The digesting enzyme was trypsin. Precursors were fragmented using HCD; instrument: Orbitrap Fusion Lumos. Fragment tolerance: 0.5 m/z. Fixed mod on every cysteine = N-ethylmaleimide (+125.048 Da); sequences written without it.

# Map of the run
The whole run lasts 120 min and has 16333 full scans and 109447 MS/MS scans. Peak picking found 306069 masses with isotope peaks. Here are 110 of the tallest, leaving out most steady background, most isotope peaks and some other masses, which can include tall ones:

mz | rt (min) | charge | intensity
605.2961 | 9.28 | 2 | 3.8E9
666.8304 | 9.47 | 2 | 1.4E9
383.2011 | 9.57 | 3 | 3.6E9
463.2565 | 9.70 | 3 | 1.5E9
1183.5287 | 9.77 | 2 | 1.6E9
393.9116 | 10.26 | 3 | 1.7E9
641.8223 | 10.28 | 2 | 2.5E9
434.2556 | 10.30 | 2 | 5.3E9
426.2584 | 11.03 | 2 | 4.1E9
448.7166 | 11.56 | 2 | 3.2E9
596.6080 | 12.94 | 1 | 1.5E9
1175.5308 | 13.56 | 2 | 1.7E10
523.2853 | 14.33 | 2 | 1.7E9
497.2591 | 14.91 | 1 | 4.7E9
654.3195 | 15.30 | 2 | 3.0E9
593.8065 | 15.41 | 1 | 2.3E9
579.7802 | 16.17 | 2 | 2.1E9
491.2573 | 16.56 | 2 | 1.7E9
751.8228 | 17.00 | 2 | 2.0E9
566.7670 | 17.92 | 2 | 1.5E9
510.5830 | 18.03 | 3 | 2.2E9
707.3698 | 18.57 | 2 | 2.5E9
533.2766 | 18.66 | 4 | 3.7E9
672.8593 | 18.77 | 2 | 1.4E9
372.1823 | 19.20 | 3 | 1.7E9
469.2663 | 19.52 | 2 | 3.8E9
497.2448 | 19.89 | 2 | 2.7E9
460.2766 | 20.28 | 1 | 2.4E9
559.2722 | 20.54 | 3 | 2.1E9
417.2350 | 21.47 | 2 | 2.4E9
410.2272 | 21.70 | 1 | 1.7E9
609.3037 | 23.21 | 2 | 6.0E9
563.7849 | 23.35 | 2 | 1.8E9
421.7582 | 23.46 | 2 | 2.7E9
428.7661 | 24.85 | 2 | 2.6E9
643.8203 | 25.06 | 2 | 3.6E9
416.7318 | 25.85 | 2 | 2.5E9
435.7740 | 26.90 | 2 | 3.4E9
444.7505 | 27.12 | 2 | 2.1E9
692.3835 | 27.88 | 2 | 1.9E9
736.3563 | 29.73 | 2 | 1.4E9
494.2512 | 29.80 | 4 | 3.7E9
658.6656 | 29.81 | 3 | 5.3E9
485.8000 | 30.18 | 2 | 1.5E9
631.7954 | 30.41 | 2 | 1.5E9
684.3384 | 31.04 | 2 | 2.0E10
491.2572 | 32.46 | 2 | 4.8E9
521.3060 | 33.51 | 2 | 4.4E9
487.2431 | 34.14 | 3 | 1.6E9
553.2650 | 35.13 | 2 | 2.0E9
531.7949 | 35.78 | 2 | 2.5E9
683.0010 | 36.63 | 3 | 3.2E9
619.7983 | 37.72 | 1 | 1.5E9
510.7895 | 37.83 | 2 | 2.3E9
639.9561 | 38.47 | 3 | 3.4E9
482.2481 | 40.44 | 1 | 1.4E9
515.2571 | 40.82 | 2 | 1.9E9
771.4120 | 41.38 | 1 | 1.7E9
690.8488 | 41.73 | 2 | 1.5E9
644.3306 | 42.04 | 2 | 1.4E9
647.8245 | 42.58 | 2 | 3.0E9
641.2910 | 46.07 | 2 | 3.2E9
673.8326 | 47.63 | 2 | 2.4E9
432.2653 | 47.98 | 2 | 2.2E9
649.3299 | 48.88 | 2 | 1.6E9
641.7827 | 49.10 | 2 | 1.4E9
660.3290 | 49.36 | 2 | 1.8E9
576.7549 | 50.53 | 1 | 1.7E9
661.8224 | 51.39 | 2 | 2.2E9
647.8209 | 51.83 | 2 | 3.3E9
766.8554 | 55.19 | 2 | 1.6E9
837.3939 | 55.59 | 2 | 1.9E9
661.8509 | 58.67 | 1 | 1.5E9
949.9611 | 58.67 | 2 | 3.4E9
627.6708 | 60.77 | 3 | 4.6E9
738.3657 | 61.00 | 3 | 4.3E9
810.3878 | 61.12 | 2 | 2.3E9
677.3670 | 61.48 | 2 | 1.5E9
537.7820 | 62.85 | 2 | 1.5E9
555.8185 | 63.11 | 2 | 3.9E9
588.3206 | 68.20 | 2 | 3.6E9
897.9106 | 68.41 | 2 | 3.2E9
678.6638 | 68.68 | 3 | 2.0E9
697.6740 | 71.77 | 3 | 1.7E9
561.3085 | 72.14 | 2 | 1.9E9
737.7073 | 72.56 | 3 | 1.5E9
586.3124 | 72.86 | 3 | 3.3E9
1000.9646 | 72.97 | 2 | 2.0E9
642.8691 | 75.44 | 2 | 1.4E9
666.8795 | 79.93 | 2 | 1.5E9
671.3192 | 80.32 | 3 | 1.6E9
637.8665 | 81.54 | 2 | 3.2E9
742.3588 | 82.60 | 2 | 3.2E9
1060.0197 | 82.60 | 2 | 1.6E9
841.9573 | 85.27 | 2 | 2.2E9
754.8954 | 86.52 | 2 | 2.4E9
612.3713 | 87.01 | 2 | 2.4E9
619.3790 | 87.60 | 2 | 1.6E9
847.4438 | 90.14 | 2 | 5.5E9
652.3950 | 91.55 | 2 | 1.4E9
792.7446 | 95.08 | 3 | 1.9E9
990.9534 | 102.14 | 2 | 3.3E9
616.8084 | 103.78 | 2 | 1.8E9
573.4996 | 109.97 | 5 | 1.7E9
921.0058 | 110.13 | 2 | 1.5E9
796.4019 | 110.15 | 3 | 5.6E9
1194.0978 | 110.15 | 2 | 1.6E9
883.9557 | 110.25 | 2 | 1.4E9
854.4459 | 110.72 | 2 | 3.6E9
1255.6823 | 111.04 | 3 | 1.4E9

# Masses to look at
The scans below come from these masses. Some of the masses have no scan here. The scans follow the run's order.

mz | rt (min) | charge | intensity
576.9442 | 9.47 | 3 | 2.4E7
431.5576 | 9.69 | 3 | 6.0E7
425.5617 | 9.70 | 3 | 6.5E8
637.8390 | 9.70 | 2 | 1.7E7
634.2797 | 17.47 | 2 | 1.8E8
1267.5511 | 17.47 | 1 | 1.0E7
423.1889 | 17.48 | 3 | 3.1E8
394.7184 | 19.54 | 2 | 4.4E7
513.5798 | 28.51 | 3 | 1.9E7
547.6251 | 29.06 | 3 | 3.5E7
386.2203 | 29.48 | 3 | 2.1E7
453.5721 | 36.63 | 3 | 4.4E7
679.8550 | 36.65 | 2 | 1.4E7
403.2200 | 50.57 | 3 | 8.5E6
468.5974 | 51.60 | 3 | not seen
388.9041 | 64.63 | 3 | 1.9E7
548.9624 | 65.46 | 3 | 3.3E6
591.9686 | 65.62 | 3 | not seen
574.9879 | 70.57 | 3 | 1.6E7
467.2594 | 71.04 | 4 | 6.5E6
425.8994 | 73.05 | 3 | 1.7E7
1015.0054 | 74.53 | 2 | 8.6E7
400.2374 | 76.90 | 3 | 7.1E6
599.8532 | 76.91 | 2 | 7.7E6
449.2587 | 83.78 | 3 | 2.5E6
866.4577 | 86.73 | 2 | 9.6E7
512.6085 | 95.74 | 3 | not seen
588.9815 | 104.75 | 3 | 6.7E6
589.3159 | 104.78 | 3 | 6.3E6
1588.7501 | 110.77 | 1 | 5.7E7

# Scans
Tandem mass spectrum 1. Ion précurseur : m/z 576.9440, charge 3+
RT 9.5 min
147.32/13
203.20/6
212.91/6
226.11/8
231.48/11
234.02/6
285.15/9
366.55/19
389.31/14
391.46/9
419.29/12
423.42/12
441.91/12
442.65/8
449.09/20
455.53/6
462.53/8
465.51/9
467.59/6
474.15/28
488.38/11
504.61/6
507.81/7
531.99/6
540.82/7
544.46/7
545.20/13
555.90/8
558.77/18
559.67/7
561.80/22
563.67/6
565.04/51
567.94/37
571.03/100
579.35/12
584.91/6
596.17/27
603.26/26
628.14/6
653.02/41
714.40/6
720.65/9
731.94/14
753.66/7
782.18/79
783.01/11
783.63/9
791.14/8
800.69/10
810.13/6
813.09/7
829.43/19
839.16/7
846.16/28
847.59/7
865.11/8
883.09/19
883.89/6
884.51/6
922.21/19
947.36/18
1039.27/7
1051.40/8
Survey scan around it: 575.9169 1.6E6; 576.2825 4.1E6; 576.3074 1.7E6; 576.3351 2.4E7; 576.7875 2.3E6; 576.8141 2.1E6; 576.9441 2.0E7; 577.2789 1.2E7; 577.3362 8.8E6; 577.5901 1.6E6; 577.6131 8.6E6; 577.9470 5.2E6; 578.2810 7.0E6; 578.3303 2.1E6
Sequence: REYFGETNEDVNKK
Estimated confidence: 99%
Identified fragments:
147.32/13 ?
203.20/6 ?
212.91/6 ?
226.11/8 ?
231.48/11 ?
234.02/6 ?
285.15/9 ?
366.55/19 y6 2+
389.31/14 y3
391.46/9 b6 2+
419.29/12 ?
423.42/12 y7 2+
441.91/12 b7 2+
442.65/8 ?
449.09/20 b3
455.53/6 ?
462.53/8 ?
465.51/9 ?
467.59/6 ?
474.15/28 y8 2+
488.38/11 y4
504.61/6 ?
507.81/7 ?
531.99/6 ?
540.82/7 ?
544.46/7 ?
545.20/13 ?
555.90/8 ?
558.77/18 ?
559.67/7 ?
561.80/22 ?
563.67/6 b9 2+
565.04/51 ?
567.94/37 ?
571.03/100 precursor-H2O 3+
579.35/12 ?
584.91/6 ?
596.17/27 b4
603.26/26 y5
628.14/6 ?
653.02/41 b5
714.40/6 ?
720.65/9 ?
731.94/14 ?
753.66/7 ?
782.18/79 b6
783.01/11 b6 iso1
783.63/9 ?
791.14/8 ?
800.69/10 ?
810.13/6 ?
813.09/7 ?
829.43/19 ?
839.16/7 ?
846.16/28 y7
847.59/7 ?
865.11/8 ?
883.09/19 b7
883.89/6 ?
884.51/6 ?
922.21/19 ?
947.36/18 y8
1039.27/7 ?
1051.40/8 ?

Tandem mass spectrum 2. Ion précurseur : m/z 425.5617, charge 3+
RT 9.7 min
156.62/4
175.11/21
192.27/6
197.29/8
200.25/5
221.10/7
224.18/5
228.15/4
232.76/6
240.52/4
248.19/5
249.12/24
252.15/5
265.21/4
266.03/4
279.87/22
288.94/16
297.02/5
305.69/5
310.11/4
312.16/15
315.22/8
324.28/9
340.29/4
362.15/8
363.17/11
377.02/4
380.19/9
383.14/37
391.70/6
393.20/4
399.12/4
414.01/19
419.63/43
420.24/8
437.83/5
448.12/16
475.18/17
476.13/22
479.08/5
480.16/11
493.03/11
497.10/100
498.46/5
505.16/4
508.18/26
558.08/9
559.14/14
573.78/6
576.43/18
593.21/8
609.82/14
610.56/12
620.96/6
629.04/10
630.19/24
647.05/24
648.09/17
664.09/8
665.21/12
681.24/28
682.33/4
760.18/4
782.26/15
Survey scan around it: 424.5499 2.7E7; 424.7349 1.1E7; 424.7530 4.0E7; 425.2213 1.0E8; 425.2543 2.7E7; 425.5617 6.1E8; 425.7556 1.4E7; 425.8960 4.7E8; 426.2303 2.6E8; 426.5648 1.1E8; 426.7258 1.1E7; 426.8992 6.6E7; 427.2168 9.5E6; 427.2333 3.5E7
Sequence: QHNITALNAHR
Estimated confidence: 99%
Identified fragments:
156.62/4 ?
175.11/21 y1
192.27/6 ?
197.29/8 ?
200.25/5 ?
221.10/7 ?
224.18/5 ?
228.15/4 ?
232.76/6 ?
240.52/4 ?
248.19/5 ?
249.12/24 y4 2+ or b2-NH3
252.15/5 ?
265.21/4 ?
266.03/4 b2
279.87/22 ?
288.94/16 ?
297.02/5 ?
305.69/5 y5 2+
310.11/4 ?
312.16/15 y2
315.22/8 ?
324.28/9 b6-H2O 2+
340.29/4 ?
362.15/8 ?
363.17/11 ?
377.02/4 ?
380.19/9 b3
383.14/37 y3
391.70/6 y7 2+
393.20/4 ?
399.12/4 ?
414.01/19 ?
419.63/43 precursor-H2O 3+
420.24/8 ?
437.83/5 ?
448.12/16 y8 2+
475.18/17 b4-H2O
476.13/22 b4-NH3
479.08/5 ?
480.16/11 y4-NH3
493.03/11 b4
497.10/100 y4
498.46/5 ?
505.16/4 y9 2+
508.18/26 ?
558.08/9 ?
559.14/14 ?
573.78/6 y10 2+
576.43/18 ?
593.21/8 ?
609.82/14 ?
610.56/12 ?
620.96/6 ?
629.04/10 ?
630.19/24 ?
647.05/24 ?
648.09/17 ?
664.09/8 ?
665.21/12 b6
681.24/28 y6
682.33/4 y6 iso1
760.18/4 ?
782.26/15 y7

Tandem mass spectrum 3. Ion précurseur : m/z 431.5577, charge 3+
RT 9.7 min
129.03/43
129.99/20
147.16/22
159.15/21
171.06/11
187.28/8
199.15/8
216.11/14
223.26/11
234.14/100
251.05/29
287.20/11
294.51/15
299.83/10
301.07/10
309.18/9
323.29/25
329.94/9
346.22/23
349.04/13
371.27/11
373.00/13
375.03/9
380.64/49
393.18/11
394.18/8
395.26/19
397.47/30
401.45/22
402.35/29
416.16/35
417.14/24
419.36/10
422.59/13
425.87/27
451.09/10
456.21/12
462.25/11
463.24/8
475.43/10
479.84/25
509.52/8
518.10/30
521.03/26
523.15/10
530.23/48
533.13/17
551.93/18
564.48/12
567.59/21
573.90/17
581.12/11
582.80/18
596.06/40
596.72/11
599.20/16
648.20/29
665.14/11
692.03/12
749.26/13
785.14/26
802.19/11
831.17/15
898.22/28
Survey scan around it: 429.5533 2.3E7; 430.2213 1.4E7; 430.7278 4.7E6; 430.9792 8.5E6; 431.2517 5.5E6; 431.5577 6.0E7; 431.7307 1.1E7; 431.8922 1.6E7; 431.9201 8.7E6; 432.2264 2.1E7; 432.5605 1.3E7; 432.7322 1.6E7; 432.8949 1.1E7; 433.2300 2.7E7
Sequence: TGVHIHDAIDSK
Estimated confidence: 99%
Identified fragments:
129.03/43 y1-H2O
129.99/20 ?
147.16/22 y1
159.15/21 b2
171.06/11 ?
187.28/8 ?
199.15/8 ?
216.11/14 y2-H2O or b6 3+
223.26/11 ?
234.14/100 y2
251.05/29 ?
287.20/11 ?
294.51/15 ?
299.83/10 ?
301.07/10 ?
309.18/9 ?
323.29/25 b6 2+
329.94/9 ?
346.22/23 ?
349.04/13 y3
371.27/11 ?
373.00/13 ?
375.03/9 ?
380.64/49 b7 2+
393.18/11 y7 2+
394.18/8 ?
395.26/19 b4
397.47/30 ?
401.45/22 ?
402.35/29 ?
416.16/35 b8 2+
417.14/24 ?
419.36/10 ?
422.59/13 ?
425.87/27 precursor-H2O 3+
451.09/10 ?
456.21/12 ?
462.25/11 y4
463.24/8 ?
475.43/10 ?
479.84/25 ?
509.52/8 ?
518.10/30 ?
521.03/26 ?
523.15/10 ?
530.23/48 b10 2+
533.13/17 y5
551.93/18 ?
564.48/12 ?
567.59/21 ?
573.90/17 b11 2+
581.12/11 ?
582.80/18 ?
596.06/40 y11 2+
596.72/11 ?
599.20/16 ?
648.20/29 y6
665.14/11 ?
692.03/12 ?
749.26/13 ?
785.14/26 ?
802.19/11 ?
831.17/15 ?
898.22/28 ?

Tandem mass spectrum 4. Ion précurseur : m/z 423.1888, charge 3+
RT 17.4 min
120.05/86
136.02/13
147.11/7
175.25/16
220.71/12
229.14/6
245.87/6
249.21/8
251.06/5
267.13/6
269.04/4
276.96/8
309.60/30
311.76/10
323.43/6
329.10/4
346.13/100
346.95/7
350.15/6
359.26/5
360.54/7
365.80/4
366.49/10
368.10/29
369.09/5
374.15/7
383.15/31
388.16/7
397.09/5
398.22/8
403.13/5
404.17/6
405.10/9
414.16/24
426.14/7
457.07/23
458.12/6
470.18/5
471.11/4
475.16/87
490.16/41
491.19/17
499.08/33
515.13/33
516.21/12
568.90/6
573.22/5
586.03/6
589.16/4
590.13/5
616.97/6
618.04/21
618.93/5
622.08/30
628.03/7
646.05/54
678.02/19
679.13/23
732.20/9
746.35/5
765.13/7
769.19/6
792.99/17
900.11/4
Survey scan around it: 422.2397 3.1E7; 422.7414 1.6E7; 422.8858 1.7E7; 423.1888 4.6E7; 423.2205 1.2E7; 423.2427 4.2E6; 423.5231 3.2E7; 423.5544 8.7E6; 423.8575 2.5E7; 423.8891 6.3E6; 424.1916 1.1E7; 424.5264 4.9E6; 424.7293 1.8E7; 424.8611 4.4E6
Sequence: TEHMFFEGNR
Estimated confidence: 99%
Identified fragments:
120.05/86 imm(F)
136.02/13 ?
147.11/7 ?
175.25/16 y1
220.71/12 ?
229.14/6 ?
245.87/6 ?
249.21/8 ?
251.06/5 ?
267.13/6 ?
269.04/4 ?
276.96/8 ?
309.60/30 ?
311.76/10 y5 2+
323.43/6 ?
329.10/4 y3-NH3
346.13/100 y3
346.95/7 ?
350.15/6 b3-H2O
359.26/5 ?
360.54/7 ?
365.80/4 ?
366.49/10 ?
368.10/29 b3
369.09/5 b3 iso1
374.15/7 ?
383.15/31 ?
388.16/7 ?
397.09/5 b6 2+
398.22/8 ?
403.13/5 ?
404.17/6 ?
405.10/9 ?
414.16/24 ?
426.14/7 ?
457.07/23 y4-H2O
458.12/6 ?
470.18/5 ?
471.11/4 ?
475.16/87 y4
490.16/41 b8 2+
491.19/17 ?
499.08/33 b4
515.13/33 ?
516.21/12 ?
568.90/6 ?
573.22/5 ?
586.03/6 ?
589.16/4 ?
590.13/5 ?
616.97/6 ?
618.04/21 ?
618.93/5 ?
622.08/30 y5
628.03/7 ?
646.05/54 b5
678.02/19 ?
679.13/23 ?
732.20/9 ?
746.35/5 ?
765.13/7 ?
769.19/6 y6
792.99/17 ?
900.11/4 ?

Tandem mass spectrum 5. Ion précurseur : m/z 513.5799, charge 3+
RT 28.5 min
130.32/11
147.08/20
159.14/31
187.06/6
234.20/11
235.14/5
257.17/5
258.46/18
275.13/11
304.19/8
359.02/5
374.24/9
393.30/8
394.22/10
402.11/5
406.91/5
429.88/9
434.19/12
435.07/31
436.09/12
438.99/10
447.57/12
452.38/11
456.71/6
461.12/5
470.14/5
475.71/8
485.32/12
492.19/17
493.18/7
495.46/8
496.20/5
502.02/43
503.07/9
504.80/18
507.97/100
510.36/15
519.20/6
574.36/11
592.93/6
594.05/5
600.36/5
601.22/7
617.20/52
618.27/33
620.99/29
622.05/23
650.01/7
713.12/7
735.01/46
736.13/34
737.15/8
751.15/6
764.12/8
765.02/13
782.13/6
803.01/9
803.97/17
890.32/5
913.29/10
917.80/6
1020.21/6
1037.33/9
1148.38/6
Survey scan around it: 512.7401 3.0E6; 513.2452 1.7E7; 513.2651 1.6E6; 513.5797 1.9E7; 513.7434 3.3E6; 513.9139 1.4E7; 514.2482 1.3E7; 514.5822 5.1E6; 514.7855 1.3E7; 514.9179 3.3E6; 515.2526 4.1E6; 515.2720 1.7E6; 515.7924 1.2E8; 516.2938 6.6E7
Sequence: RFMGENWDQVQK as its M+1 isotope
Estimated confidence: 99%
Identified fragments:
130.32/11 ?
147.08/20 y1
159.14/31 imm(W)
187.06/6 ?
234.20/11 ?
235.14/5 ?
257.17/5 y2-H2O
258.46/18 ?
275.13/11 y2
304.19/8 b2
359.02/5 b6-H2O 2+
374.24/9 y3
393.30/8 ?
394.22/10 ?
402.11/5 y6 2+
406.91/5 ?
429.88/9 ?
434.19/12 ?
435.07/31 b3
436.09/12 b3 iso1
438.99/10 ?
447.57/12 ?
452.38/11 ?
456.71/6 ?
461.12/5 b7 2+
470.14/5 ?
475.71/8 ?
485.32/12 ?
492.19/17 b4
493.18/7 b4 iso1
495.46/8 ?
496.20/5 ?
502.02/43 y4
503.07/9 y4 iso1
504.80/18 ?
507.97/100 ?
510.36/15 ?
519.20/6 ?
574.36/11 ?
592.93/6 ?
594.05/5 ?
600.36/5 ?
601.22/7 ?
617.20/52 y5
618.27/33 ?
620.99/29 b5
622.05/23 ?
650.01/7 ?
713.12/7 ?
735.01/46 b6
736.13/34 ?
737.15/8 ?
751.15/6 ?
764.12/8 ?
765.02/13 ?
782.13/6 ?
803.01/9 ?
803.97/17 ?
890.32/5 ?
913.29/10 ?
917.80/6 ?
1020.21/6 ?
1037.33/9 ?
1148.38/6 ?

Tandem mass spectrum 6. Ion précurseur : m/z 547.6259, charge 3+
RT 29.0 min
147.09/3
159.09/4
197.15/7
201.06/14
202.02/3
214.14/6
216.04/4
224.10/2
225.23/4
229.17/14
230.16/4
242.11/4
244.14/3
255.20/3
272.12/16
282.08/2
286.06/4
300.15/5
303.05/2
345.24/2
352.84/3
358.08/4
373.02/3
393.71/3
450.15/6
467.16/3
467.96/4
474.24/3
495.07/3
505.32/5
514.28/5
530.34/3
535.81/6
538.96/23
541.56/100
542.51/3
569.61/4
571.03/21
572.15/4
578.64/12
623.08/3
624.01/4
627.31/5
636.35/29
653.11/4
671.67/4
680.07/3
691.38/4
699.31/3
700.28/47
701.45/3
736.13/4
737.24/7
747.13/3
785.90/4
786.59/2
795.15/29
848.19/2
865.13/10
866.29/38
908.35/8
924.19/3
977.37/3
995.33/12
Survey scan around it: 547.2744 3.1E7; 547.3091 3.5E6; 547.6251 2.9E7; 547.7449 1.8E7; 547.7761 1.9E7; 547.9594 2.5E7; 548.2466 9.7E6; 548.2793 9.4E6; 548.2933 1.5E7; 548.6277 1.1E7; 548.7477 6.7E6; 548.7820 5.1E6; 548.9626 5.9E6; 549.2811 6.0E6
Sequence: QLGADEQLSKPEIGR
Estimated confidence: 99%
Identified fragments:
147.09/3 ?
159.09/4 ?
197.15/7 ?
201.06/14 ?
202.02/3 ?
214.14/6 ?
216.04/4 ?
224.10/2 b2-H2O
225.23/4 ?
229.17/14 ?
230.16/4 ?
242.11/4 b2
244.14/3 ?
255.20/3 ?
272.12/16 ?
282.08/2 ?
286.06/4 ?
300.15/5 ?
303.05/2 ?
345.24/2 y3
352.84/3 ?
358.08/4 ?
373.02/3 ?
393.71/3 y7 2+
450.15/6 ?
467.16/3 ?
467.96/4 ?
474.24/3 y4
495.07/3 ?
505.32/5 ?
514.28/5 y9 2+
530.34/3 ?
535.81/6 b10 2+
538.96/23 ?
541.56/100 precursor-H2O 3+
542.51/3 ?
569.61/4 ?
571.03/21 ?
572.15/4 ?
578.64/12 y10 2+
623.08/3 ?
624.01/4 ?
627.31/5 ?
636.35/29 y11 2+
653.11/4 ?
671.67/4 ?
680.07/3 ?
691.38/4 ?
699.31/3 y6
700.28/47 y13 2+
701.45/3 ?
736.13/4 ?
737.24/7 ?
747.13/3 ?
785.90/4 ?
786.59/2 y7
795.15/29 ?
848.19/2 ?
865.13/10 ?
866.29/38 ?
908.35/8 ?
924.19/3 ?
977.37/3 ?
995.33/12 ?

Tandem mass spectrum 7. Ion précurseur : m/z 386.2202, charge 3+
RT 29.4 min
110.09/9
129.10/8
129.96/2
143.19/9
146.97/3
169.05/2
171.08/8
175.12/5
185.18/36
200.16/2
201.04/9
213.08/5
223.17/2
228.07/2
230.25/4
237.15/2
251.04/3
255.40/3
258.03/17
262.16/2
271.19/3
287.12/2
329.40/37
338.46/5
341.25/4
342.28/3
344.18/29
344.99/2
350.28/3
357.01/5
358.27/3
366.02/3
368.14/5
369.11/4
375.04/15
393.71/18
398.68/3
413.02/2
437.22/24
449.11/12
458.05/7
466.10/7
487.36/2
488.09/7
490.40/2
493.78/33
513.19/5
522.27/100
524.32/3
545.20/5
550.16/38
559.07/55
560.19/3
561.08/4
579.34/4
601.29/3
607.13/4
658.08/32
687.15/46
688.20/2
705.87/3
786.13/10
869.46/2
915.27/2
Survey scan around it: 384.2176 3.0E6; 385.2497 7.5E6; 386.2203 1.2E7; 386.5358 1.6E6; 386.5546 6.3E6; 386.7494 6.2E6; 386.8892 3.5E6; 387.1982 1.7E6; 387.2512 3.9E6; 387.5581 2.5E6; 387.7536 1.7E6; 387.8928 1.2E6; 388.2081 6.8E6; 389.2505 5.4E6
Sequence: LGAEVHIVYR
Estimated confidence: 99%
Identified fragments:
110.09/9 imm(H)
129.10/8 ?
129.96/2 ?
143.19/9 ?
146.97/3 ?
169.05/2 ?
171.08/8 b2
175.12/5 y1
185.18/36 ?
200.16/2 ?
201.04/9 ?
213.08/5 ?
223.17/2 ?
228.07/2 ?
230.25/4 ?
237.15/2 ?
251.04/3 ?
255.40/3 ?
258.03/17 ?
262.16/2 ?
271.19/3 ?
287.12/2 ?
329.40/37 y8 3+
338.46/5 ?
341.25/4 ?
342.28/3 ?
344.18/29 y5 2+
344.99/2 ?
350.28/3 ?
357.01/5 ?
358.27/3 ?
366.02/3 ?
368.14/5 ?
369.11/4 ?
375.04/15 ?
393.71/18 y6 2+
398.68/3 ?
413.02/2 ?
437.22/24 y3
449.11/12 y7-H2O 2+
458.05/7 ?
466.10/7 ?
487.36/2 ?
488.09/7 ?
490.40/2 ?
493.78/33 y8 2+
513.19/5 ?
522.27/100 y9 2+
524.32/3 ?
545.20/5 ?
550.16/38 y4
559.07/55 ?
560.19/3 ?
561.08/4 ?
579.34/4 ?
601.29/3 ?
607.13/4 b6
658.08/32 ?
687.15/46 y5
688.20/2 y5 iso1
705.87/3 ?
786.13/10 y6
869.46/2 ?
915.27/2 y7

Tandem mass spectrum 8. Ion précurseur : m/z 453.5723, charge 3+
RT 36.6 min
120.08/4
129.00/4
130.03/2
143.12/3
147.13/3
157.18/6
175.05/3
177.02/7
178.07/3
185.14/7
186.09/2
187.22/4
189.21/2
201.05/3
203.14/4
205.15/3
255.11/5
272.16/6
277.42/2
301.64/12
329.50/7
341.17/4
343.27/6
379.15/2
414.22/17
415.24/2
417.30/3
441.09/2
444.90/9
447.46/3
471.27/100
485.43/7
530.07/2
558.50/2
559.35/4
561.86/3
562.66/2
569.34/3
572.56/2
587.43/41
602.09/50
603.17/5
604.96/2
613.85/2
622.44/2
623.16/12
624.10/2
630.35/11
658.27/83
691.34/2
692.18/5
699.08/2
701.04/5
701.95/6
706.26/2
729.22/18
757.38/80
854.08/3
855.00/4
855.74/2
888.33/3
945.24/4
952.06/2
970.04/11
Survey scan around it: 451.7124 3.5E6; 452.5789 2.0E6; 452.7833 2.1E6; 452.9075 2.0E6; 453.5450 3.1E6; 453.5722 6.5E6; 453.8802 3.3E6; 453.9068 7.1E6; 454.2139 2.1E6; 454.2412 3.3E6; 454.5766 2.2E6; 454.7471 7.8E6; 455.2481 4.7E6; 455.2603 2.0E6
Sequence: RMEIGAVMGAAPR
Estimated confidence: 99%
Identified fragments:
120.08/4 ?
129.00/4 a1
130.03/2 ?
143.12/3 ?
147.13/3 ?
157.18/6 ?
175.05/3 y1
177.02/7 ?
178.07/3 ?
185.14/7 ?
186.09/2 ?
187.22/4 ?
189.21/2 ?
201.05/3 ?
203.14/4 ?
205.15/3 ?
255.11/5 y2-NH3
272.16/6 y2
277.42/2 ?
301.64/12 y6 2+
329.50/7 ?
341.17/4 ?
343.27/6 y3
379.15/2 b7 2+
414.22/17 y4
415.24/2 y4 iso1
417.30/3 b3
441.09/2 ?
444.90/9 b8 2+
447.46/3 ?
471.27/100 y5
485.43/7 ?
530.07/2 ?
558.50/2 ?
559.35/4 ?
561.86/3 ?
562.66/2 ?
569.34/3 b5-H2O
572.56/2 ?
587.43/41 b5
602.09/50 y12 2+
603.17/5 ?
604.96/2 ?
613.85/2 ?
622.44/2 ?
623.16/12 ?
624.10/2 ?
630.35/11 a6
658.27/83 b6
691.34/2 ?
692.18/5 ?
699.08/2 ?
701.04/5 ?
701.95/6 ?
706.26/2 ?
729.22/18 ?
757.38/80 b7
854.08/3 ?
855.00/4 ?
855.74/2 ?
888.33/3 b8
945.24/4 ?
952.06/2 ?
970.04/11 ?

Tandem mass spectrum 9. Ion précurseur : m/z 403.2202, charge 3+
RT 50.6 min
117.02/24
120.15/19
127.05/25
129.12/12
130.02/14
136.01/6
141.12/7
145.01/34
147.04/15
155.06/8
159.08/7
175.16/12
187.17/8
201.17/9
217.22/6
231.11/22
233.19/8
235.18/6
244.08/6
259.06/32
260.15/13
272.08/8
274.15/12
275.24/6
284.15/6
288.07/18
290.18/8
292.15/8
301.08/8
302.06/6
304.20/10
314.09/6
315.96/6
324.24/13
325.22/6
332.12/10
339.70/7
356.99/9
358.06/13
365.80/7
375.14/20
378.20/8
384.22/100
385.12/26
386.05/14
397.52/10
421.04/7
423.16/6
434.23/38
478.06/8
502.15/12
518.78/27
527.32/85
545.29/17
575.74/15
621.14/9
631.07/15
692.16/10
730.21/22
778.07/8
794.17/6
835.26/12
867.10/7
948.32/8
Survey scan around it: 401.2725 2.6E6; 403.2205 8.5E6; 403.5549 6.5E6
Sequence: GPWHVEEILK
Estimated confidence: 99%
Identified fragments:
117.02/24 ?
120.15/19 ?
127.05/25 a2
129.12/12 ?
130.02/14 y1-NH3
136.01/6 ?
141.12/7 ?
145.01/34 ?
147.04/15 y1
155.06/8 b2
159.08/7 imm(W)
175.16/12 ?
187.17/8 y3 2+
201.17/9 ?
217.22/6 ?
231.11/22 ?
233.19/8 ?
235.18/6 ?
244.08/6 ?
259.06/32 ?
260.15/13 ?
272.08/8 ?
274.15/12 ?
275.24/6 ?
284.15/6 ?
288.07/18 ?
290.18/8 ?
292.15/8 ?
301.08/8 ?
302.06/6 ?
304.20/10 ?
314.09/6 ?
315.96/6 y5 2+
324.24/13 ?
325.22/6 ?
332.12/10 ?
339.70/7 ?
356.99/9 ?
358.06/13 ?
365.80/7 y6 2+
375.14/20 ?
378.20/8 ?
384.22/100 y9 3+
385.12/26 ?
386.05/14 ?
397.52/10 ?
421.04/7 ?
423.16/6 ?
434.23/38 y7 2+
478.06/8 b4
502.15/12 y4
518.78/27 ?
527.32/85 y8 2+
545.29/17 ?
575.74/15 y9 2+
621.14/9 ?
631.07/15 y5
692.16/10 ?
730.21/22 y6
778.07/8 ?
794.17/6 ?
835.26/12 b7
867.10/7 ?
948.32/8 b8

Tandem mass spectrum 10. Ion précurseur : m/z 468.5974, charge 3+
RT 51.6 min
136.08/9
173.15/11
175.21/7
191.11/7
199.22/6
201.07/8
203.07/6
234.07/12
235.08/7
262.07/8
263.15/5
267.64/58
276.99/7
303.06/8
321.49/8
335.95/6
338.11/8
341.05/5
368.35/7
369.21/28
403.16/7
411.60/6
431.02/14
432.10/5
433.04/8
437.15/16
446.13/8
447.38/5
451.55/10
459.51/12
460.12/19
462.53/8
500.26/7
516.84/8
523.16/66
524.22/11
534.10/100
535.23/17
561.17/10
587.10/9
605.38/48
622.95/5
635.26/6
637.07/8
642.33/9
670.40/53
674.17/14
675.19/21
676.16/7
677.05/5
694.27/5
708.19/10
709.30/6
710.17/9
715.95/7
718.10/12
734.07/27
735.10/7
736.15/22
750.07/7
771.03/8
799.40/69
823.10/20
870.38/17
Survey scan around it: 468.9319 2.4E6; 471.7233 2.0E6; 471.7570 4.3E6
Sequence: RLVPGFEAPVYR
Estimated confidence: 99%
Identified fragments:
136.08/9 imm(Y)
173.15/11 ?
175.21/7 y1
191.11/7 ?
199.22/6 ?
201.07/8 ?
203.07/6 ?
234.07/12 ?
235.08/7 ?
262.07/8 b5 2+
263.15/5 ?
267.64/58 y4 2+
276.99/7 ?
303.06/8 y5 2+
321.49/8 ?
335.95/6 ?
338.11/8 y2
341.05/5 ?
368.35/7 ?
369.21/28 b3
403.16/7 ?
411.60/6 ?
431.02/14 ?
432.10/5 ?
433.04/8 ?
437.15/16 y3
446.13/8 ?
447.38/5 ?
451.55/10 ?
459.51/12 ?
460.12/19 ?
462.53/8 ?
500.26/7 ?
516.84/8 ?
523.16/66 b5
524.22/11 b5 iso1
534.10/100 y4 or b10 2+
535.23/17 ?
561.17/10 ?
587.10/9 ?
605.38/48 y5
622.95/5 ?
635.26/6 ?
637.07/8 ?
642.33/9 ?
670.40/53 b6
674.17/14 ?
675.19/21 ?
676.16/7 ?
677.05/5 ?
694.27/5 ?
708.19/10 ?
709.30/6 ?
710.17/9 ?
715.95/7 ?
718.10/12 ?
734.07/27 ?
735.10/7 ?
736.15/22 ?
750.07/7 ?
771.03/8 ?
799.40/69 b7
823.10/20 ?
870.38/17 b8

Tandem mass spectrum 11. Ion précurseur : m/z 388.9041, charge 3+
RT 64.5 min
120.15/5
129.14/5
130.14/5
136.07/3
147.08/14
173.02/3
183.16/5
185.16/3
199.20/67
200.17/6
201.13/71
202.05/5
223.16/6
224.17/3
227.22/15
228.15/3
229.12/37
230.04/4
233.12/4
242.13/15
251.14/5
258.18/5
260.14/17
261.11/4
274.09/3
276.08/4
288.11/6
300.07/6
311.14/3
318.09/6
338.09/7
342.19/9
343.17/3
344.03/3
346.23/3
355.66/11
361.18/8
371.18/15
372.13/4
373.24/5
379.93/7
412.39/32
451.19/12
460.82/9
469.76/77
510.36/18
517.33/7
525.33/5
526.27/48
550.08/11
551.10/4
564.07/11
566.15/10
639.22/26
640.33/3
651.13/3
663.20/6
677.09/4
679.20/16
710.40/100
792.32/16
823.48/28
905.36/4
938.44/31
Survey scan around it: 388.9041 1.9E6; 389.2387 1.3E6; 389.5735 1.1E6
Sequence: IIDLAEHILK
Estimated confidence: 99%
Identified fragments:
120.15/5 ?
129.14/5 y1-H2O
130.14/5 ?
136.07/3 ?
147.08/14 y1
173.02/3 ?
183.16/5 ?
185.16/3 ?
199.20/67 a2
200.17/6 ?
201.13/71 ?
202.05/5 ?
223.16/6 ?
224.17/3 ?
227.22/15 b2
228.15/3 ?
229.12/37 ?
230.04/4 ?
233.12/4 ?
242.13/15 y2-H2O
251.14/5 ?
258.18/5 ?
260.14/17 y2
261.11/4 ?
274.09/3 ?
276.08/4 ?
288.11/6 ?
300.07/6 ?
311.14/3 ?
318.09/6 ?
338.09/7 ?
342.19/9 b3
343.17/3 ?
344.03/3 ?
346.23/3 ?
355.66/11 y6 2+
361.18/8 ?
371.18/15 ?
372.13/4 ?
373.24/5 y3
379.93/7 ?
412.39/32 y7 2+
451.19/12 ?
460.82/9 y8-H2O 2+
469.76/77 y8 2+
510.36/18 y4
517.33/7 ?
525.33/5 ?
526.27/48 b5 or y9 2+
550.08/11 ?
551.10/4 ?
564.07/11 ?
566.15/10 ?
639.22/26 y5
640.33/3 y5 iso1
651.13/3 ?
663.20/6 ?
677.09/4 ?
679.20/16 ?
710.40/100 y6
792.32/16 b7
823.48/28 y7
905.36/4 ?
938.44/31 y8

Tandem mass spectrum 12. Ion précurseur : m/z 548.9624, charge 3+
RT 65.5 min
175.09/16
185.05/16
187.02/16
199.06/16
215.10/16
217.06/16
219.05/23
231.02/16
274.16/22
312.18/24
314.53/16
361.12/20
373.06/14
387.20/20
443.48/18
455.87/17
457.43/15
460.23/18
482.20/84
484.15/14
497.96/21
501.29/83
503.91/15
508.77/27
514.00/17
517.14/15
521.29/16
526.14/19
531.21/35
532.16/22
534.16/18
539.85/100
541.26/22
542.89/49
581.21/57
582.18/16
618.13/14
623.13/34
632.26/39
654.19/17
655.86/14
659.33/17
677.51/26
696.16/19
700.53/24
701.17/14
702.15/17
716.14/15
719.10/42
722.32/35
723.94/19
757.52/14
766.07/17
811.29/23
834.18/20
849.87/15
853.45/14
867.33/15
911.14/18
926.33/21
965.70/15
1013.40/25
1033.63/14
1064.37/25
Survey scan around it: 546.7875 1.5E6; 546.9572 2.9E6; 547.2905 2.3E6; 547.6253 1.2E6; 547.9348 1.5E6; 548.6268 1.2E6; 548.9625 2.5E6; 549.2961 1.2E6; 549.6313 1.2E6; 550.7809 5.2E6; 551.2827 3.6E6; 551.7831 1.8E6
Sequence: RILVVDDDSMNLVR
Estimated confidence: 99%
Identified fragments:
175.09/16 y1
185.05/16 ?
187.02/16 ?
199.06/16 ?
215.10/16 ?
217.06/16 ?
219.05/23 ?
231.02/16 ?
274.16/22 y2
312.18/24 ?
314.53/16 ?
361.12/20 ?
373.06/14 ?
387.20/20 y3
443.48/18 ?
455.87/17 ?
457.43/15 ?
460.23/18 ?
482.20/84 b4
484.15/14 y4-NH3
497.96/21 ?
501.29/83 y4
503.91/15 ?
508.77/27 ?
514.00/17 ?
517.14/15 ?
521.29/16 ?
526.14/19 ?
531.21/35 ?
532.16/22 ?
534.16/18 ?
539.85/100 ?
541.26/22 ?
542.89/49 precursor-H2O 3+
581.21/57 b5
582.18/16 ?
618.13/14 ?
623.13/34 ?
632.26/39 y5
654.19/17 ?
655.86/14 ?
659.33/17 ?
677.51/26 ?
696.16/19 ?
700.53/24 ?
701.17/14 ?
702.15/17 ?
716.14/15 ?
719.10/42 y6
722.32/35 ?
723.94/19 ?
757.52/14 ?
766.07/17 ?
811.29/23 b7
834.18/20 ?
849.87/15 ?
853.45/14 ?
867.33/15 ?
911.14/18 ?
926.33/21 b8
965.70/15 ?
1013.40/25 b9
1033.63/14 ?
1064.37/25 y9

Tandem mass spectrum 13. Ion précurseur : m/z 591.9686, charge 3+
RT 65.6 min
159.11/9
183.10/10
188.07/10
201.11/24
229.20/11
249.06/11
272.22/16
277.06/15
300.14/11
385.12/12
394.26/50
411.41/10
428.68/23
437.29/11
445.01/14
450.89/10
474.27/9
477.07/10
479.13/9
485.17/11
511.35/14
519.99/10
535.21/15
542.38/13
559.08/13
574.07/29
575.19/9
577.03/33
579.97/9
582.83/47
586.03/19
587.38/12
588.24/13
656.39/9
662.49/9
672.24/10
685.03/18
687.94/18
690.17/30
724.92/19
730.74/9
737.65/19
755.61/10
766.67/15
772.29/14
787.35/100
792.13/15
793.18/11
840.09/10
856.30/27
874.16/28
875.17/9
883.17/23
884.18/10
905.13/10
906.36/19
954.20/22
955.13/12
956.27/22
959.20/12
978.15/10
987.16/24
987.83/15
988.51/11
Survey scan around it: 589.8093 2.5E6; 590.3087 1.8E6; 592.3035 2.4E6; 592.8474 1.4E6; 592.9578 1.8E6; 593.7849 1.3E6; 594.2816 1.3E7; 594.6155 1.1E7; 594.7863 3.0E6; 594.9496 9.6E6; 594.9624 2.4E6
Sequence: RPAYDSPSLPITWDR
Estimated confidence: 99%
Identified fragments:
159.11/9 imm(W)
183.10/10 ?
188.07/10 ?
201.11/24 ?
229.20/11 ?
249.06/11 ?
272.22/16 ?
277.06/15 ?
300.14/11 ?
385.12/12 ?
394.26/50 b7 2+
411.41/10 ?
428.68/23 ?
437.29/11 ?
445.01/14 ?
450.89/10 y7 2+
474.27/9 ?
477.07/10 ?
479.13/9 ?
485.17/11 ?
511.35/14 ?
519.99/10 ?
535.21/15 ?
542.38/13 ?
559.08/13 y4-H2O
574.07/29 ?
575.19/9 ?
577.03/33 y4
579.97/9 ?
582.83/47 ?
586.03/19 ?
587.38/12 ?
588.24/13 ?
656.39/9 ?
662.49/9 ?
672.24/10 y5-H2O or b6-H2O
685.03/18 ?
687.94/18 ?
690.17/30 y5 or b6
724.92/19 ?
730.74/9 ?
737.65/19 ?
755.61/10 ?
766.67/15 ?
772.29/14 ?
787.35/100 y6
792.13/15 ?
793.18/11 ?
840.09/10 ?
856.30/27 ?
874.16/28 b8
875.17/9 b8 iso1
883.17/23 ?
884.18/10 ?
905.13/10 ?
906.36/19 ?
954.20/22 ?
955.13/12 ?
956.27/22 ?
959.20/12 ?
978.15/10 ?
987.16/24 ?
987.83/15 ?
988.51/11 ?

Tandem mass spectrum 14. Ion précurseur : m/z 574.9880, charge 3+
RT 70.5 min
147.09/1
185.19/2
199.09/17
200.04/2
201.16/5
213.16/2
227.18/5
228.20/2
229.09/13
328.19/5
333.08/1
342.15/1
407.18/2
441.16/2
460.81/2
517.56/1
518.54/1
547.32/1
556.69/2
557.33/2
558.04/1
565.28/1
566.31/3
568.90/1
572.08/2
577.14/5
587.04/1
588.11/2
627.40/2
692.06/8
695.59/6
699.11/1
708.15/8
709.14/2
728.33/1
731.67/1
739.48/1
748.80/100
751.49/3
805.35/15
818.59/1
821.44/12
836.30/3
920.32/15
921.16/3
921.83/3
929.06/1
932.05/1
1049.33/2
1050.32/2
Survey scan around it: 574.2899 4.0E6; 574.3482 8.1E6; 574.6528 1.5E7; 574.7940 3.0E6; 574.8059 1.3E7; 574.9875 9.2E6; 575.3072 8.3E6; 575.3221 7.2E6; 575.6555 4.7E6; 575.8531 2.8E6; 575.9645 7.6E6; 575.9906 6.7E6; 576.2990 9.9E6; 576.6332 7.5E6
Sequence: LILERPLYEYVGEK as its M+1 isotope
Estimated confidence: 80%
Identified fragments:
147.09/1 ?
185.19/2 ?
199.09/17 a2
200.04/2 ?
201.16/5 ?
213.16/2 ?
227.18/5 b2
228.20/2 ?
229.09/13 ?
328.19/5 ?
333.08/1 ?
342.15/1 ?
407.18/2 ?
441.16/2 ?
460.81/2 ?
517.56/1 ?
518.54/1 ?
547.32/1 ?
556.69/2 ?
557.33/2 ?
558.04/1 ?
565.28/1 ?
566.31/3 ?
568.90/1 ?
572.08/2 ?
577.14/5 ?
587.04/1 ?
588.11/2 ?
627.40/2 ?
692.06/8 y11 2+
695.59/6 b11 2+
699.11/1 ?
708.15/8 ?
709.14/2 ?
728.33/1 ?
731.67/1 ?
739.48/1 ?
748.80/100 y12 2+
751.49/3 ?
805.35/15 y13 2+
818.59/1 ?
821.44/12 ?
836.30/3 ?
920.32/15 ?
921.16/3 ?
921.83/3 ?
929.06/1 ?
932.05/1 ?
1049.33/2 ?
1050.32/2 ?

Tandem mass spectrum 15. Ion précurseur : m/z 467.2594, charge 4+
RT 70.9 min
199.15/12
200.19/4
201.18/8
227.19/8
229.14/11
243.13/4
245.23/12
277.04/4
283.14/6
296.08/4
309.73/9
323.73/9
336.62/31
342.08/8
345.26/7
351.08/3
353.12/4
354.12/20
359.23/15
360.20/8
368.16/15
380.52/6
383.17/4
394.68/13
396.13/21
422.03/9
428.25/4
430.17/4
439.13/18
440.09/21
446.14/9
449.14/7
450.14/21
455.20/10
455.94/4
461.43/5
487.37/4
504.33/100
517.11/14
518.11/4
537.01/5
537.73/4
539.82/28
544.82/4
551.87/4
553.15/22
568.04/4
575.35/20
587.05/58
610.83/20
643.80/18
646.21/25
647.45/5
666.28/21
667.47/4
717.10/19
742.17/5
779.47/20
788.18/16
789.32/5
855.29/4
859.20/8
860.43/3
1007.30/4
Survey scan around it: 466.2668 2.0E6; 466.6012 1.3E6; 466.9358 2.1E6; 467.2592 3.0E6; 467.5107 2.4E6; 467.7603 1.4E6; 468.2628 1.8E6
Sequence: GRVGFEAAAPMLIIGAHR
Estimated confidence: 99%
Identified fragments:
199.15/12 ?
200.19/4 ?
201.18/8 ?
227.19/8 ?
229.14/11 ?
243.13/4 ?
245.23/12 ?
277.04/4 y5 2+
283.14/6 ?
296.08/4 b3-NH3
309.73/9 ?
323.73/9 b6 2+
336.62/31 y9 3+
342.08/8 a4
345.26/7 ?
351.08/3 ?
353.12/4 b4-NH3
354.12/20 ?
359.23/15 b7 2+
360.20/8 ?
368.16/15 ?
380.52/6 ?
383.17/4 y3
394.68/13 b8 2+
396.13/21 ?
422.03/9 y4-H2O or b9-NH3 2+
428.25/4 ?
430.17/4 b9 2+
439.13/18 ?
440.09/21 y4
446.14/9 ?
449.14/7 ?
450.14/21 ?
455.20/10 ?
455.94/4 ?
461.43/5 ?
487.37/4 ?
504.33/100 y9 2+
517.11/14 b5
518.11/4 b5 iso1
537.01/5 ?
537.73/4 ?
539.82/28 y10 2+
544.82/4 ?
551.87/4 ?
553.15/22 y5
568.04/4 ?
575.35/20 y11 2+
587.05/58 ?
610.83/20 y12 2+
643.80/18 ?
646.21/25 b6
647.45/5 ?
666.28/21 y6
667.47/4 y6 iso1
717.10/19 b7
742.17/5 b15 2+
779.47/20 y7
788.18/16 b8
789.32/5 b8 iso1
855.29/4 ?
859.20/8 b9
860.43/3 ?
1007.30/4 ?

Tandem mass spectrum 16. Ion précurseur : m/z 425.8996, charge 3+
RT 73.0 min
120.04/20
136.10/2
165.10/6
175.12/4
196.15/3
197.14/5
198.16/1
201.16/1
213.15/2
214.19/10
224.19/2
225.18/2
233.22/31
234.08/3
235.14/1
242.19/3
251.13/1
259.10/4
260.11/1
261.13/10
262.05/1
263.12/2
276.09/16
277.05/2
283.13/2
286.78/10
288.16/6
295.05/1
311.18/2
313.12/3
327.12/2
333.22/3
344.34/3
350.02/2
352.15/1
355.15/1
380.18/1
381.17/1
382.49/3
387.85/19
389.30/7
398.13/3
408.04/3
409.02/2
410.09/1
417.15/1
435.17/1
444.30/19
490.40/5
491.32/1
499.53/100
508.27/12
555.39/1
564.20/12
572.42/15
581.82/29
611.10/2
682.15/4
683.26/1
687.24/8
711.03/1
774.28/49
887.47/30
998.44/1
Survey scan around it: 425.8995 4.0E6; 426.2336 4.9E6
Sequence: IFQISDFHLR
Estimated confidence: 99%
Identified fragments:
120.04/20 imm(F)
136.10/2 ?
165.10/6 ?
175.12/4 y1
196.15/3 ?
197.14/5 ?
198.16/1 ?
201.16/1 ?
213.15/2 y3 2+
214.19/10 ?
224.19/2 ?
225.18/2 ?
233.22/31 a2
234.08/3 ?
235.14/1 ?
242.19/3 ?
251.13/1 ?
259.10/4 ?
260.11/1 ?
261.13/10 b2
262.05/1 ?
263.12/2 ?
276.09/16 ?
277.05/2 ?
283.13/2 ?
286.78/10 ?
288.16/6 y2
295.05/1 ?
311.18/2 ?
313.12/3 ?
327.12/2 ?
333.22/3 ?
344.34/3 ?
350.02/2 ?
352.15/1 ?
355.15/1 ?
380.18/1 ?
381.17/1 ?
382.49/3 ?
387.85/19 y6 2+
389.30/7 b3
398.13/3 ?
408.04/3 ?
409.02/2 ?
410.09/1 ?
417.15/1 ?
435.17/1 ?
444.30/19 y7 2+
490.40/5 ?
491.32/1 ?
499.53/100 y8-H2O 2+
508.27/12 y8 2+
555.39/1 ?
564.20/12 ?
572.42/15 y4
581.82/29 y9 2+
611.10/2 ?
682.15/4 ?
683.26/1 ?
687.24/8 y5
711.03/1 ?
774.28/49 y6
887.47/30 y7
998.44/1 ?

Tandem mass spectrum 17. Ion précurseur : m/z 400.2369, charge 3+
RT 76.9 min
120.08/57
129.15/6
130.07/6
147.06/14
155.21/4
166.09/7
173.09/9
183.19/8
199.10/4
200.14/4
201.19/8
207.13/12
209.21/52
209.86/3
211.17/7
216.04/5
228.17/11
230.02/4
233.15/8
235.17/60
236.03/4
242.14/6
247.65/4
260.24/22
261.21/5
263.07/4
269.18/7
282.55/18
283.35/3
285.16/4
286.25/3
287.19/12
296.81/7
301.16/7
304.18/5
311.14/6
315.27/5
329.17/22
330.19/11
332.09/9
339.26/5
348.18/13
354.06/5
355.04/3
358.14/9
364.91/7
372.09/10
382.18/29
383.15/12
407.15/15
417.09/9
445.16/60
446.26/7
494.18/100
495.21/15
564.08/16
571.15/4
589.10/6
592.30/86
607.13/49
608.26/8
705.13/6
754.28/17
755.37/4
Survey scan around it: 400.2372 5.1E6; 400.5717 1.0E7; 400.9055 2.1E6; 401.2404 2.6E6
Sequence: PHPLFLSFIK
Estimated confidence: 99%
Identified fragments:
120.08/57 imm(F)
129.15/6 ?
130.07/6 ?
147.06/14 y1
155.21/4 ?
166.09/7 ?
173.09/9 ?
183.19/8 ?
199.10/4 ?
200.14/4 ?
201.19/8 ?
207.13/12 a2
209.21/52 ?
209.86/3 ?
211.17/7 ?
216.04/5 ?
228.17/11 ?
230.02/4 ?
233.15/8 ?
235.17/60 b2
236.03/4 ?
242.14/6 y2-H2O
247.65/4 ?
260.24/22 y2
261.21/5 ?
263.07/4 ?
269.18/7 ?
282.55/18 ?
283.35/3 ?
285.16/4 ?
286.25/3 ?
287.19/12 ?
296.81/7 b5 2+
301.16/7 ?
304.18/5 ?
311.14/6 ?
315.27/5 ?
329.17/22 ?
330.19/11 ?
332.09/9 b3
339.26/5 ?
348.18/13 ?
354.06/5 ?
355.04/3 ?
358.14/9 ?
364.91/7 ?
372.09/10 ?
382.18/29 ?
383.15/12 ?
407.15/15 y3
417.09/9 a4
445.16/60 b4
446.26/7 b4 iso1
494.18/100 y4
495.21/15 y4 iso1
564.08/16 ?
571.15/4 ?
589.10/6 ?
592.30/86 b5
607.13/49 y5
608.26/8 y5 iso1
705.13/6 ?
754.28/17 y6
755.37/4 y6 iso1

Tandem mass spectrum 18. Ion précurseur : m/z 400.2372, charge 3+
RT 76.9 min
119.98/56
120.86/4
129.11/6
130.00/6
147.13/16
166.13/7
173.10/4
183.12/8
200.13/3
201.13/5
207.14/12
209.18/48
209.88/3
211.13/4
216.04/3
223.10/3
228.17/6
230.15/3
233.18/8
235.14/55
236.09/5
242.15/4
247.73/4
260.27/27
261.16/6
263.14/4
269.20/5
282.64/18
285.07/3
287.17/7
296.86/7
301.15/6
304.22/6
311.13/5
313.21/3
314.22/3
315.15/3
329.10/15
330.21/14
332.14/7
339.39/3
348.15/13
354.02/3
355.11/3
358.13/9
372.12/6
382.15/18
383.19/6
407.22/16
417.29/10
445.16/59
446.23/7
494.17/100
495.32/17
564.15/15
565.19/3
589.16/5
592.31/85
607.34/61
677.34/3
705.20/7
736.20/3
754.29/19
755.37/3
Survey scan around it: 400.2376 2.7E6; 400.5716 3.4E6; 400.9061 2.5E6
The same precursor as scan 17 and at about the same time. Shared peaks include scan 17's b4, b5, y1, y2, y3, y4, y5 and y6.
Sequence: PHPLFLSFIK
Estimated confidence: 99%
Identified fragments:
119.98/56 imm(F)
120.86/4 ?
129.11/6 ?
130.00/6 ?
147.13/16 y1
166.13/7 ?
173.10/4 ?
183.12/8 ?
200.13/3 ?
201.13/5 ?
207.14/12 a2
209.18/48 ?
209.88/3 ?
211.13/4 ?
216.04/3 ?
223.10/3 ?
228.17/6 ?
230.15/3 ?
233.18/8 ?
235.14/55 b2
236.09/5 ?
242.15/4 ?
247.73/4 ?
260.27/27 y2
261.16/6 ?
263.14/4 ?
269.20/5 ?
282.64/18 ?
285.07/3 ?
287.17/7 ?
296.86/7 ?
301.15/6 ?
304.22/6 ?
311.13/5 ?
313.21/3 ?
314.22/3 ?
315.15/3 ?
329.10/15 ?
330.21/14 ?
332.14/7 b3
339.39/3 ?
348.15/13 ?
354.02/3 ?
355.11/3 ?
358.13/9 ?
372.12/6 ?
382.15/18 ?
383.19/6 ?
407.22/16 y3
417.29/10 a4
445.16/59 b4
446.23/7 b4 iso1
494.17/100 y4
495.32/17 y4 iso1
564.15/15 ?
565.19/3 ?
589.16/5 ?
592.31/85 b5
607.34/61 y5
677.34/3 ?
705.20/7 ?
736.20/3 ?
754.29/19 y6
755.37/3 y6 iso1

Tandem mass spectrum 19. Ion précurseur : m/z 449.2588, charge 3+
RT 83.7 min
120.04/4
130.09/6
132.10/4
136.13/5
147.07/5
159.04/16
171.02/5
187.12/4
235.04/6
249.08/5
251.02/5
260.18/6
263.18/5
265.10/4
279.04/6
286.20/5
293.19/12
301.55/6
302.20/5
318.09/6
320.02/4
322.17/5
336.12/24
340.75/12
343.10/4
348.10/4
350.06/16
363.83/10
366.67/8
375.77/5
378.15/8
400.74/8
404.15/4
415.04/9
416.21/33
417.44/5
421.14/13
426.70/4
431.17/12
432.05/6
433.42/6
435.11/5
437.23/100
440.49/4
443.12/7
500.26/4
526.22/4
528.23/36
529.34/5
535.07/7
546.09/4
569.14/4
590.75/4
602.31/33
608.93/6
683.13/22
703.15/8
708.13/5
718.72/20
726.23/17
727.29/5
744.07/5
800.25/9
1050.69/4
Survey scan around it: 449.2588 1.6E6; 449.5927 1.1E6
Sequence: EFRLPTWGVIK
Estimated confidence: 99%
Identified fragments:
120.04/4 imm(F)
130.09/6 ?
132.10/4 ?
136.13/5 ?
147.07/5 y1
159.04/16 imm(W)
171.02/5 ?
187.12/4 ?
235.04/6 ?
249.08/5 a2
251.02/5 ?
260.18/6 y2
263.18/5 ?
265.10/4 ?
279.04/6 ?
286.20/5 ?
293.19/12 ?
301.55/6 y5 2+
302.20/5 ?
318.09/6 ?
320.02/4 ?
322.17/5 b5 2+
336.12/24 ?
340.75/12 ?
343.10/4 ?
348.10/4 ?
350.06/16 ?
363.83/10 b6-H2O 2+
366.67/8 ?
375.77/5 ?
378.15/8 ?
400.74/8 ?
404.15/4 ?
415.04/9 ?
416.21/33 y4
417.44/5 ?
421.14/13 ?
426.70/4 ?
431.17/12 ?
432.05/6 ?
433.42/6 ?
435.11/5 ?
437.23/100 ?
440.49/4 ?
443.12/7 ?
500.26/4 ?
526.22/4 ?
528.23/36 b4-H2O
529.34/5 b4-H2O iso1
535.07/7 ?
546.09/4 ?
569.14/4 ?
590.75/4 ?
602.31/33 y5
608.93/6 y10 2+
683.13/22 ?
703.15/8 ?
708.13/5 ?
718.72/20 ?
726.23/17 ?
727.29/5 ?
744.07/5 ?
800.25/9 ?
1050.69/4 ?

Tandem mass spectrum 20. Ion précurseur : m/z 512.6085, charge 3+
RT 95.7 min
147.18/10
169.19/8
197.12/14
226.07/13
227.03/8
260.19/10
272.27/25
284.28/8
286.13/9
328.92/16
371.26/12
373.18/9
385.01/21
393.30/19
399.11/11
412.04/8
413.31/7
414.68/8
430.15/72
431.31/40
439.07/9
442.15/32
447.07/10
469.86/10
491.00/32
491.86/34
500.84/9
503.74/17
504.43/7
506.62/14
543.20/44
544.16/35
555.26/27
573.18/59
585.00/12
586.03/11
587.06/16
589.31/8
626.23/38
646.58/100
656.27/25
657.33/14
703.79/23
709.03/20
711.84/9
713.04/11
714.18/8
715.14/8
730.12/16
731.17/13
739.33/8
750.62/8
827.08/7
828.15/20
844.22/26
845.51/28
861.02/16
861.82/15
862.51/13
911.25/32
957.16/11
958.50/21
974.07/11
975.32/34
Sequence: ENFYHGMLLGLLK as its M+1 isotope
Estimated confidence: 99%
Identified fragments:
147.18/10 y1
169.19/8 ?
197.12/14 ?
226.07/13 ?
227.03/8 ?
260.19/10 y2
272.27/25 y5 2+
284.28/8 ?
286.13/9 ?
328.92/16 y6 2+
371.26/12 ?
373.18/9 y3
385.01/21 ?
393.30/19 ?
399.11/11 ?
412.04/8 y4-H2O
413.31/7 ?
414.68/8 ?
430.15/72 y4
431.31/40 ?
439.07/9 ?
442.15/32 ?
447.07/10 ?
469.86/10 ?
491.00/32 y9 2+
491.86/34 ?
500.84/9 ?
503.74/17 ?
504.43/7 ?
506.62/14 ?
543.20/44 y5
544.16/35 ?
555.26/27 ?
573.18/59 y10 2+
585.00/12 ?
586.03/11 ?
587.06/16 ?
589.31/8 ?
626.23/38 ?
646.58/100 y11 2+
656.27/25 y6
657.33/14 ?
703.79/23 ?
709.03/20 ?
711.84/9 ?
713.04/11 ?
714.18/8 ?
715.14/8 ?
730.12/16 b6-H2O
731.17/13 ?
739.33/8 ?
750.62/8 ?
827.08/7 ?
828.15/20 ?
844.22/26 y8
845.51/28 ?
861.02/16 ?
861.82/15 ?
862.51/13 ?
911.25/32 ?
957.16/11 ?
958.50/21 ?
974.07/11 ?
975.32/34 ?

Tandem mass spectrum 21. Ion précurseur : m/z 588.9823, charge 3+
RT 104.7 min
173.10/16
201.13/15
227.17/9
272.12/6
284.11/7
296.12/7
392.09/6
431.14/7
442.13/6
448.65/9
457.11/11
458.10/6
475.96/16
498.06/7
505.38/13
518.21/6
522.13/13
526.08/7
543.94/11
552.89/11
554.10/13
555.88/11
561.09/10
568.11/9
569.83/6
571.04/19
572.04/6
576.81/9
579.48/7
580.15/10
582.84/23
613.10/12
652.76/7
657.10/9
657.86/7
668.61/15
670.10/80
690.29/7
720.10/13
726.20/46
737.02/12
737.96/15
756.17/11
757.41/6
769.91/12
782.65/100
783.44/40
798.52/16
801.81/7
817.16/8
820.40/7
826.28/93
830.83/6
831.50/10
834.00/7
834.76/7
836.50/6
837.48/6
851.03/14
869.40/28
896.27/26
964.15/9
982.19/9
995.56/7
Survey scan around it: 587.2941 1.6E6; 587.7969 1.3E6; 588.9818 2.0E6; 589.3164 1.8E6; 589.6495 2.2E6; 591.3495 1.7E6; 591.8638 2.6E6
Sequence: LSLDCLVILGGNGTHK
Estimated confidence: 99%
Identified fragments:
173.10/16 ?
201.13/15 b2
227.17/9 ?
272.12/6 ?
284.11/7 y2
296.12/7 b3-H2O
392.09/6 y8 2+
431.14/7 ?
442.13/6 y4
448.65/9 y9 2+
457.11/11 ?
458.10/6 ?
475.96/16 ?
498.06/7 y10 2+
505.38/13 ?
518.21/6 ?
522.13/13 ?
526.08/7 ?
543.94/11 ?
552.89/11 ?
554.10/13 ?
555.88/11 y5
561.09/10 ?
568.11/9 ?
569.83/6 ?
571.04/19 ?
572.04/6 ?
576.81/9 b10 2+
579.48/7 ?
580.15/10 ?
582.84/23 precursor-H2O 3+
613.10/12 y6
652.76/7 ?
657.10/9 b5
657.86/7 ?
668.61/15 y12 2+
670.10/80 y7
690.29/7 ?
720.10/13 ?
726.20/46 y13 2+
737.02/12 ?
737.96/15 ?
756.17/11 ?
757.41/6 ?
769.91/12 ?
782.65/100 y14 2+
783.44/40 ?
798.52/16 ?
801.81/7 ?
817.16/8 ?
820.40/7 ?
826.28/93 y15 2+
830.83/6 ?
831.50/10 ?
834.00/7 ?
834.76/7 ?
836.50/6 ?
837.48/6 ?
851.03/14 ?
869.40/28 b7
896.27/26 y9
964.15/9 ?
982.19/9 b8
995.56/7 y10

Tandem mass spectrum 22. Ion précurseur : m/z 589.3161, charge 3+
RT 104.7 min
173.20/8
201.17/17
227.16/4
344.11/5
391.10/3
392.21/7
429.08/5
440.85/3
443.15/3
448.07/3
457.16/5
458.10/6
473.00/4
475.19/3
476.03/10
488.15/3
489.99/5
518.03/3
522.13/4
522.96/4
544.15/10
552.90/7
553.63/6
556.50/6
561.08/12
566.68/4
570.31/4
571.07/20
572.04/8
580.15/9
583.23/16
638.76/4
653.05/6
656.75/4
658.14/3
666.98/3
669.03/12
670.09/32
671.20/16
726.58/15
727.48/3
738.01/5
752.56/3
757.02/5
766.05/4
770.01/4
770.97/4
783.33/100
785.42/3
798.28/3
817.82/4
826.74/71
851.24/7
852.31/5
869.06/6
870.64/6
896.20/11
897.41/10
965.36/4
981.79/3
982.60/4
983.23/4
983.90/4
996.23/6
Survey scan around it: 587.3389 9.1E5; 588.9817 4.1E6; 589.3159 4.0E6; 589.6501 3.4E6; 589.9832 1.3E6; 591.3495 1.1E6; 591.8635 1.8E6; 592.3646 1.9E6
Sequence: LSLDCLVILGGNGTHK as its M+1 isotope
Estimated confidence: 99%
Identified fragments:
173.20/8 ?
201.17/17 b2
227.16/4 ?
344.11/5 ?
391.10/3 ?
392.21/7 y8 2+
429.08/5 b4
440.85/3 ?
443.15/3 ?
448.07/3 ?
457.16/5 ?
458.10/6 ?
473.00/4 ?
475.19/3 ?
476.03/10 ?
488.15/3 ?
489.99/5 ?
518.03/3 ?
522.13/4 ?
522.96/4 ?
544.15/10 ?
552.90/7 ?
553.63/6 ?
556.50/6 ?
561.08/12 ?
566.68/4 ?
570.31/4 ?
571.07/20 ?
572.04/8 ?
580.15/9 ?
583.23/16 precursor-H2O 3+
638.76/4 ?
653.05/6 ?
656.75/4 ?
658.14/3 ?
666.98/3 ?
669.03/12 y12 2+
670.09/32 y7
671.20/16 y7 iso1
726.58/15 y13 2+
727.48/3 ?
738.01/5 ?
752.56/3 ?
757.02/5 ?
766.05/4 ?
770.01/4 ?
770.97/4 ?
783.33/100 y8
785.42/3 ?
798.28/3 ?
817.82/4 ?
826.74/71 y15 2+
851.24/7 ?
852.31/5 ?
869.06/6 ?
870.64/6 ?
896.20/11 y9
897.41/10 ?
965.36/4 ?
981.79/3 ?
982.60/4 ?
983.23/4 ?
983.90/4 ?
996.23/6 ?

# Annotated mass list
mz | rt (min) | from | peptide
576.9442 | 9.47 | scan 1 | REYFGETNEDVNKK
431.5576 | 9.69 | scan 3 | TGVHIHDAIDSK
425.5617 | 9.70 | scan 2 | QHNITALNAHR
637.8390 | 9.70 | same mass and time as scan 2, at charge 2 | QHNITALNAHR
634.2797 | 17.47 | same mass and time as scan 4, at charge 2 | TEHMFFEGNR
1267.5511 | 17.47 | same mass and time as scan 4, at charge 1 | TEHMFFEGNR
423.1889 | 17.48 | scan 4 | TEHMFFEGNR
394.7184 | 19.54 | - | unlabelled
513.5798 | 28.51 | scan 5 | RFMGENWDQVQK as its M+1 isotope
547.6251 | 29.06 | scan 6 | QLGADEQLSKPEIGR
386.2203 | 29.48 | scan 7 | LGAEVHIVYR
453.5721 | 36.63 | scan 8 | RMEIGAVMGAAPR
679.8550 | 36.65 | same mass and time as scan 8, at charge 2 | RMEIGAVMGAAPR
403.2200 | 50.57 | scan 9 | GPWHVEEILK
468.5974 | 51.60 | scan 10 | RLVPGFEAPVYR
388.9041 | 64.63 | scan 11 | IIDLAEHILK
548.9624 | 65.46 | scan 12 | RILVVDDDSMNLVR
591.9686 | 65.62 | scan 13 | RPAYDSPSLPITWDR
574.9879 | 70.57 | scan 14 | LILERPLYEYVGEK as its M+1 isotope (uncertain)
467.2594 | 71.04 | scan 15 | GRVGFEAAAPMLIIGAHR
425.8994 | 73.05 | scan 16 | IFQISDFHLR
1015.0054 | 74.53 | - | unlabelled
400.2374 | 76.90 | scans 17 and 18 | PHPLFLSFIK
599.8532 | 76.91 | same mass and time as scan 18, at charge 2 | PHPLFLSFIK
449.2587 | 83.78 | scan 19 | EFRLPTWGVIK
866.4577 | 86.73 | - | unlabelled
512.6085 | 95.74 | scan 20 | ENFYHGMLLGLLK as its M+1 isotope
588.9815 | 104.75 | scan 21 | LSLDCLVILGGNGTHK
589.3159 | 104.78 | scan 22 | LSLDCLVILGGNGTHK as its M+1 isotope
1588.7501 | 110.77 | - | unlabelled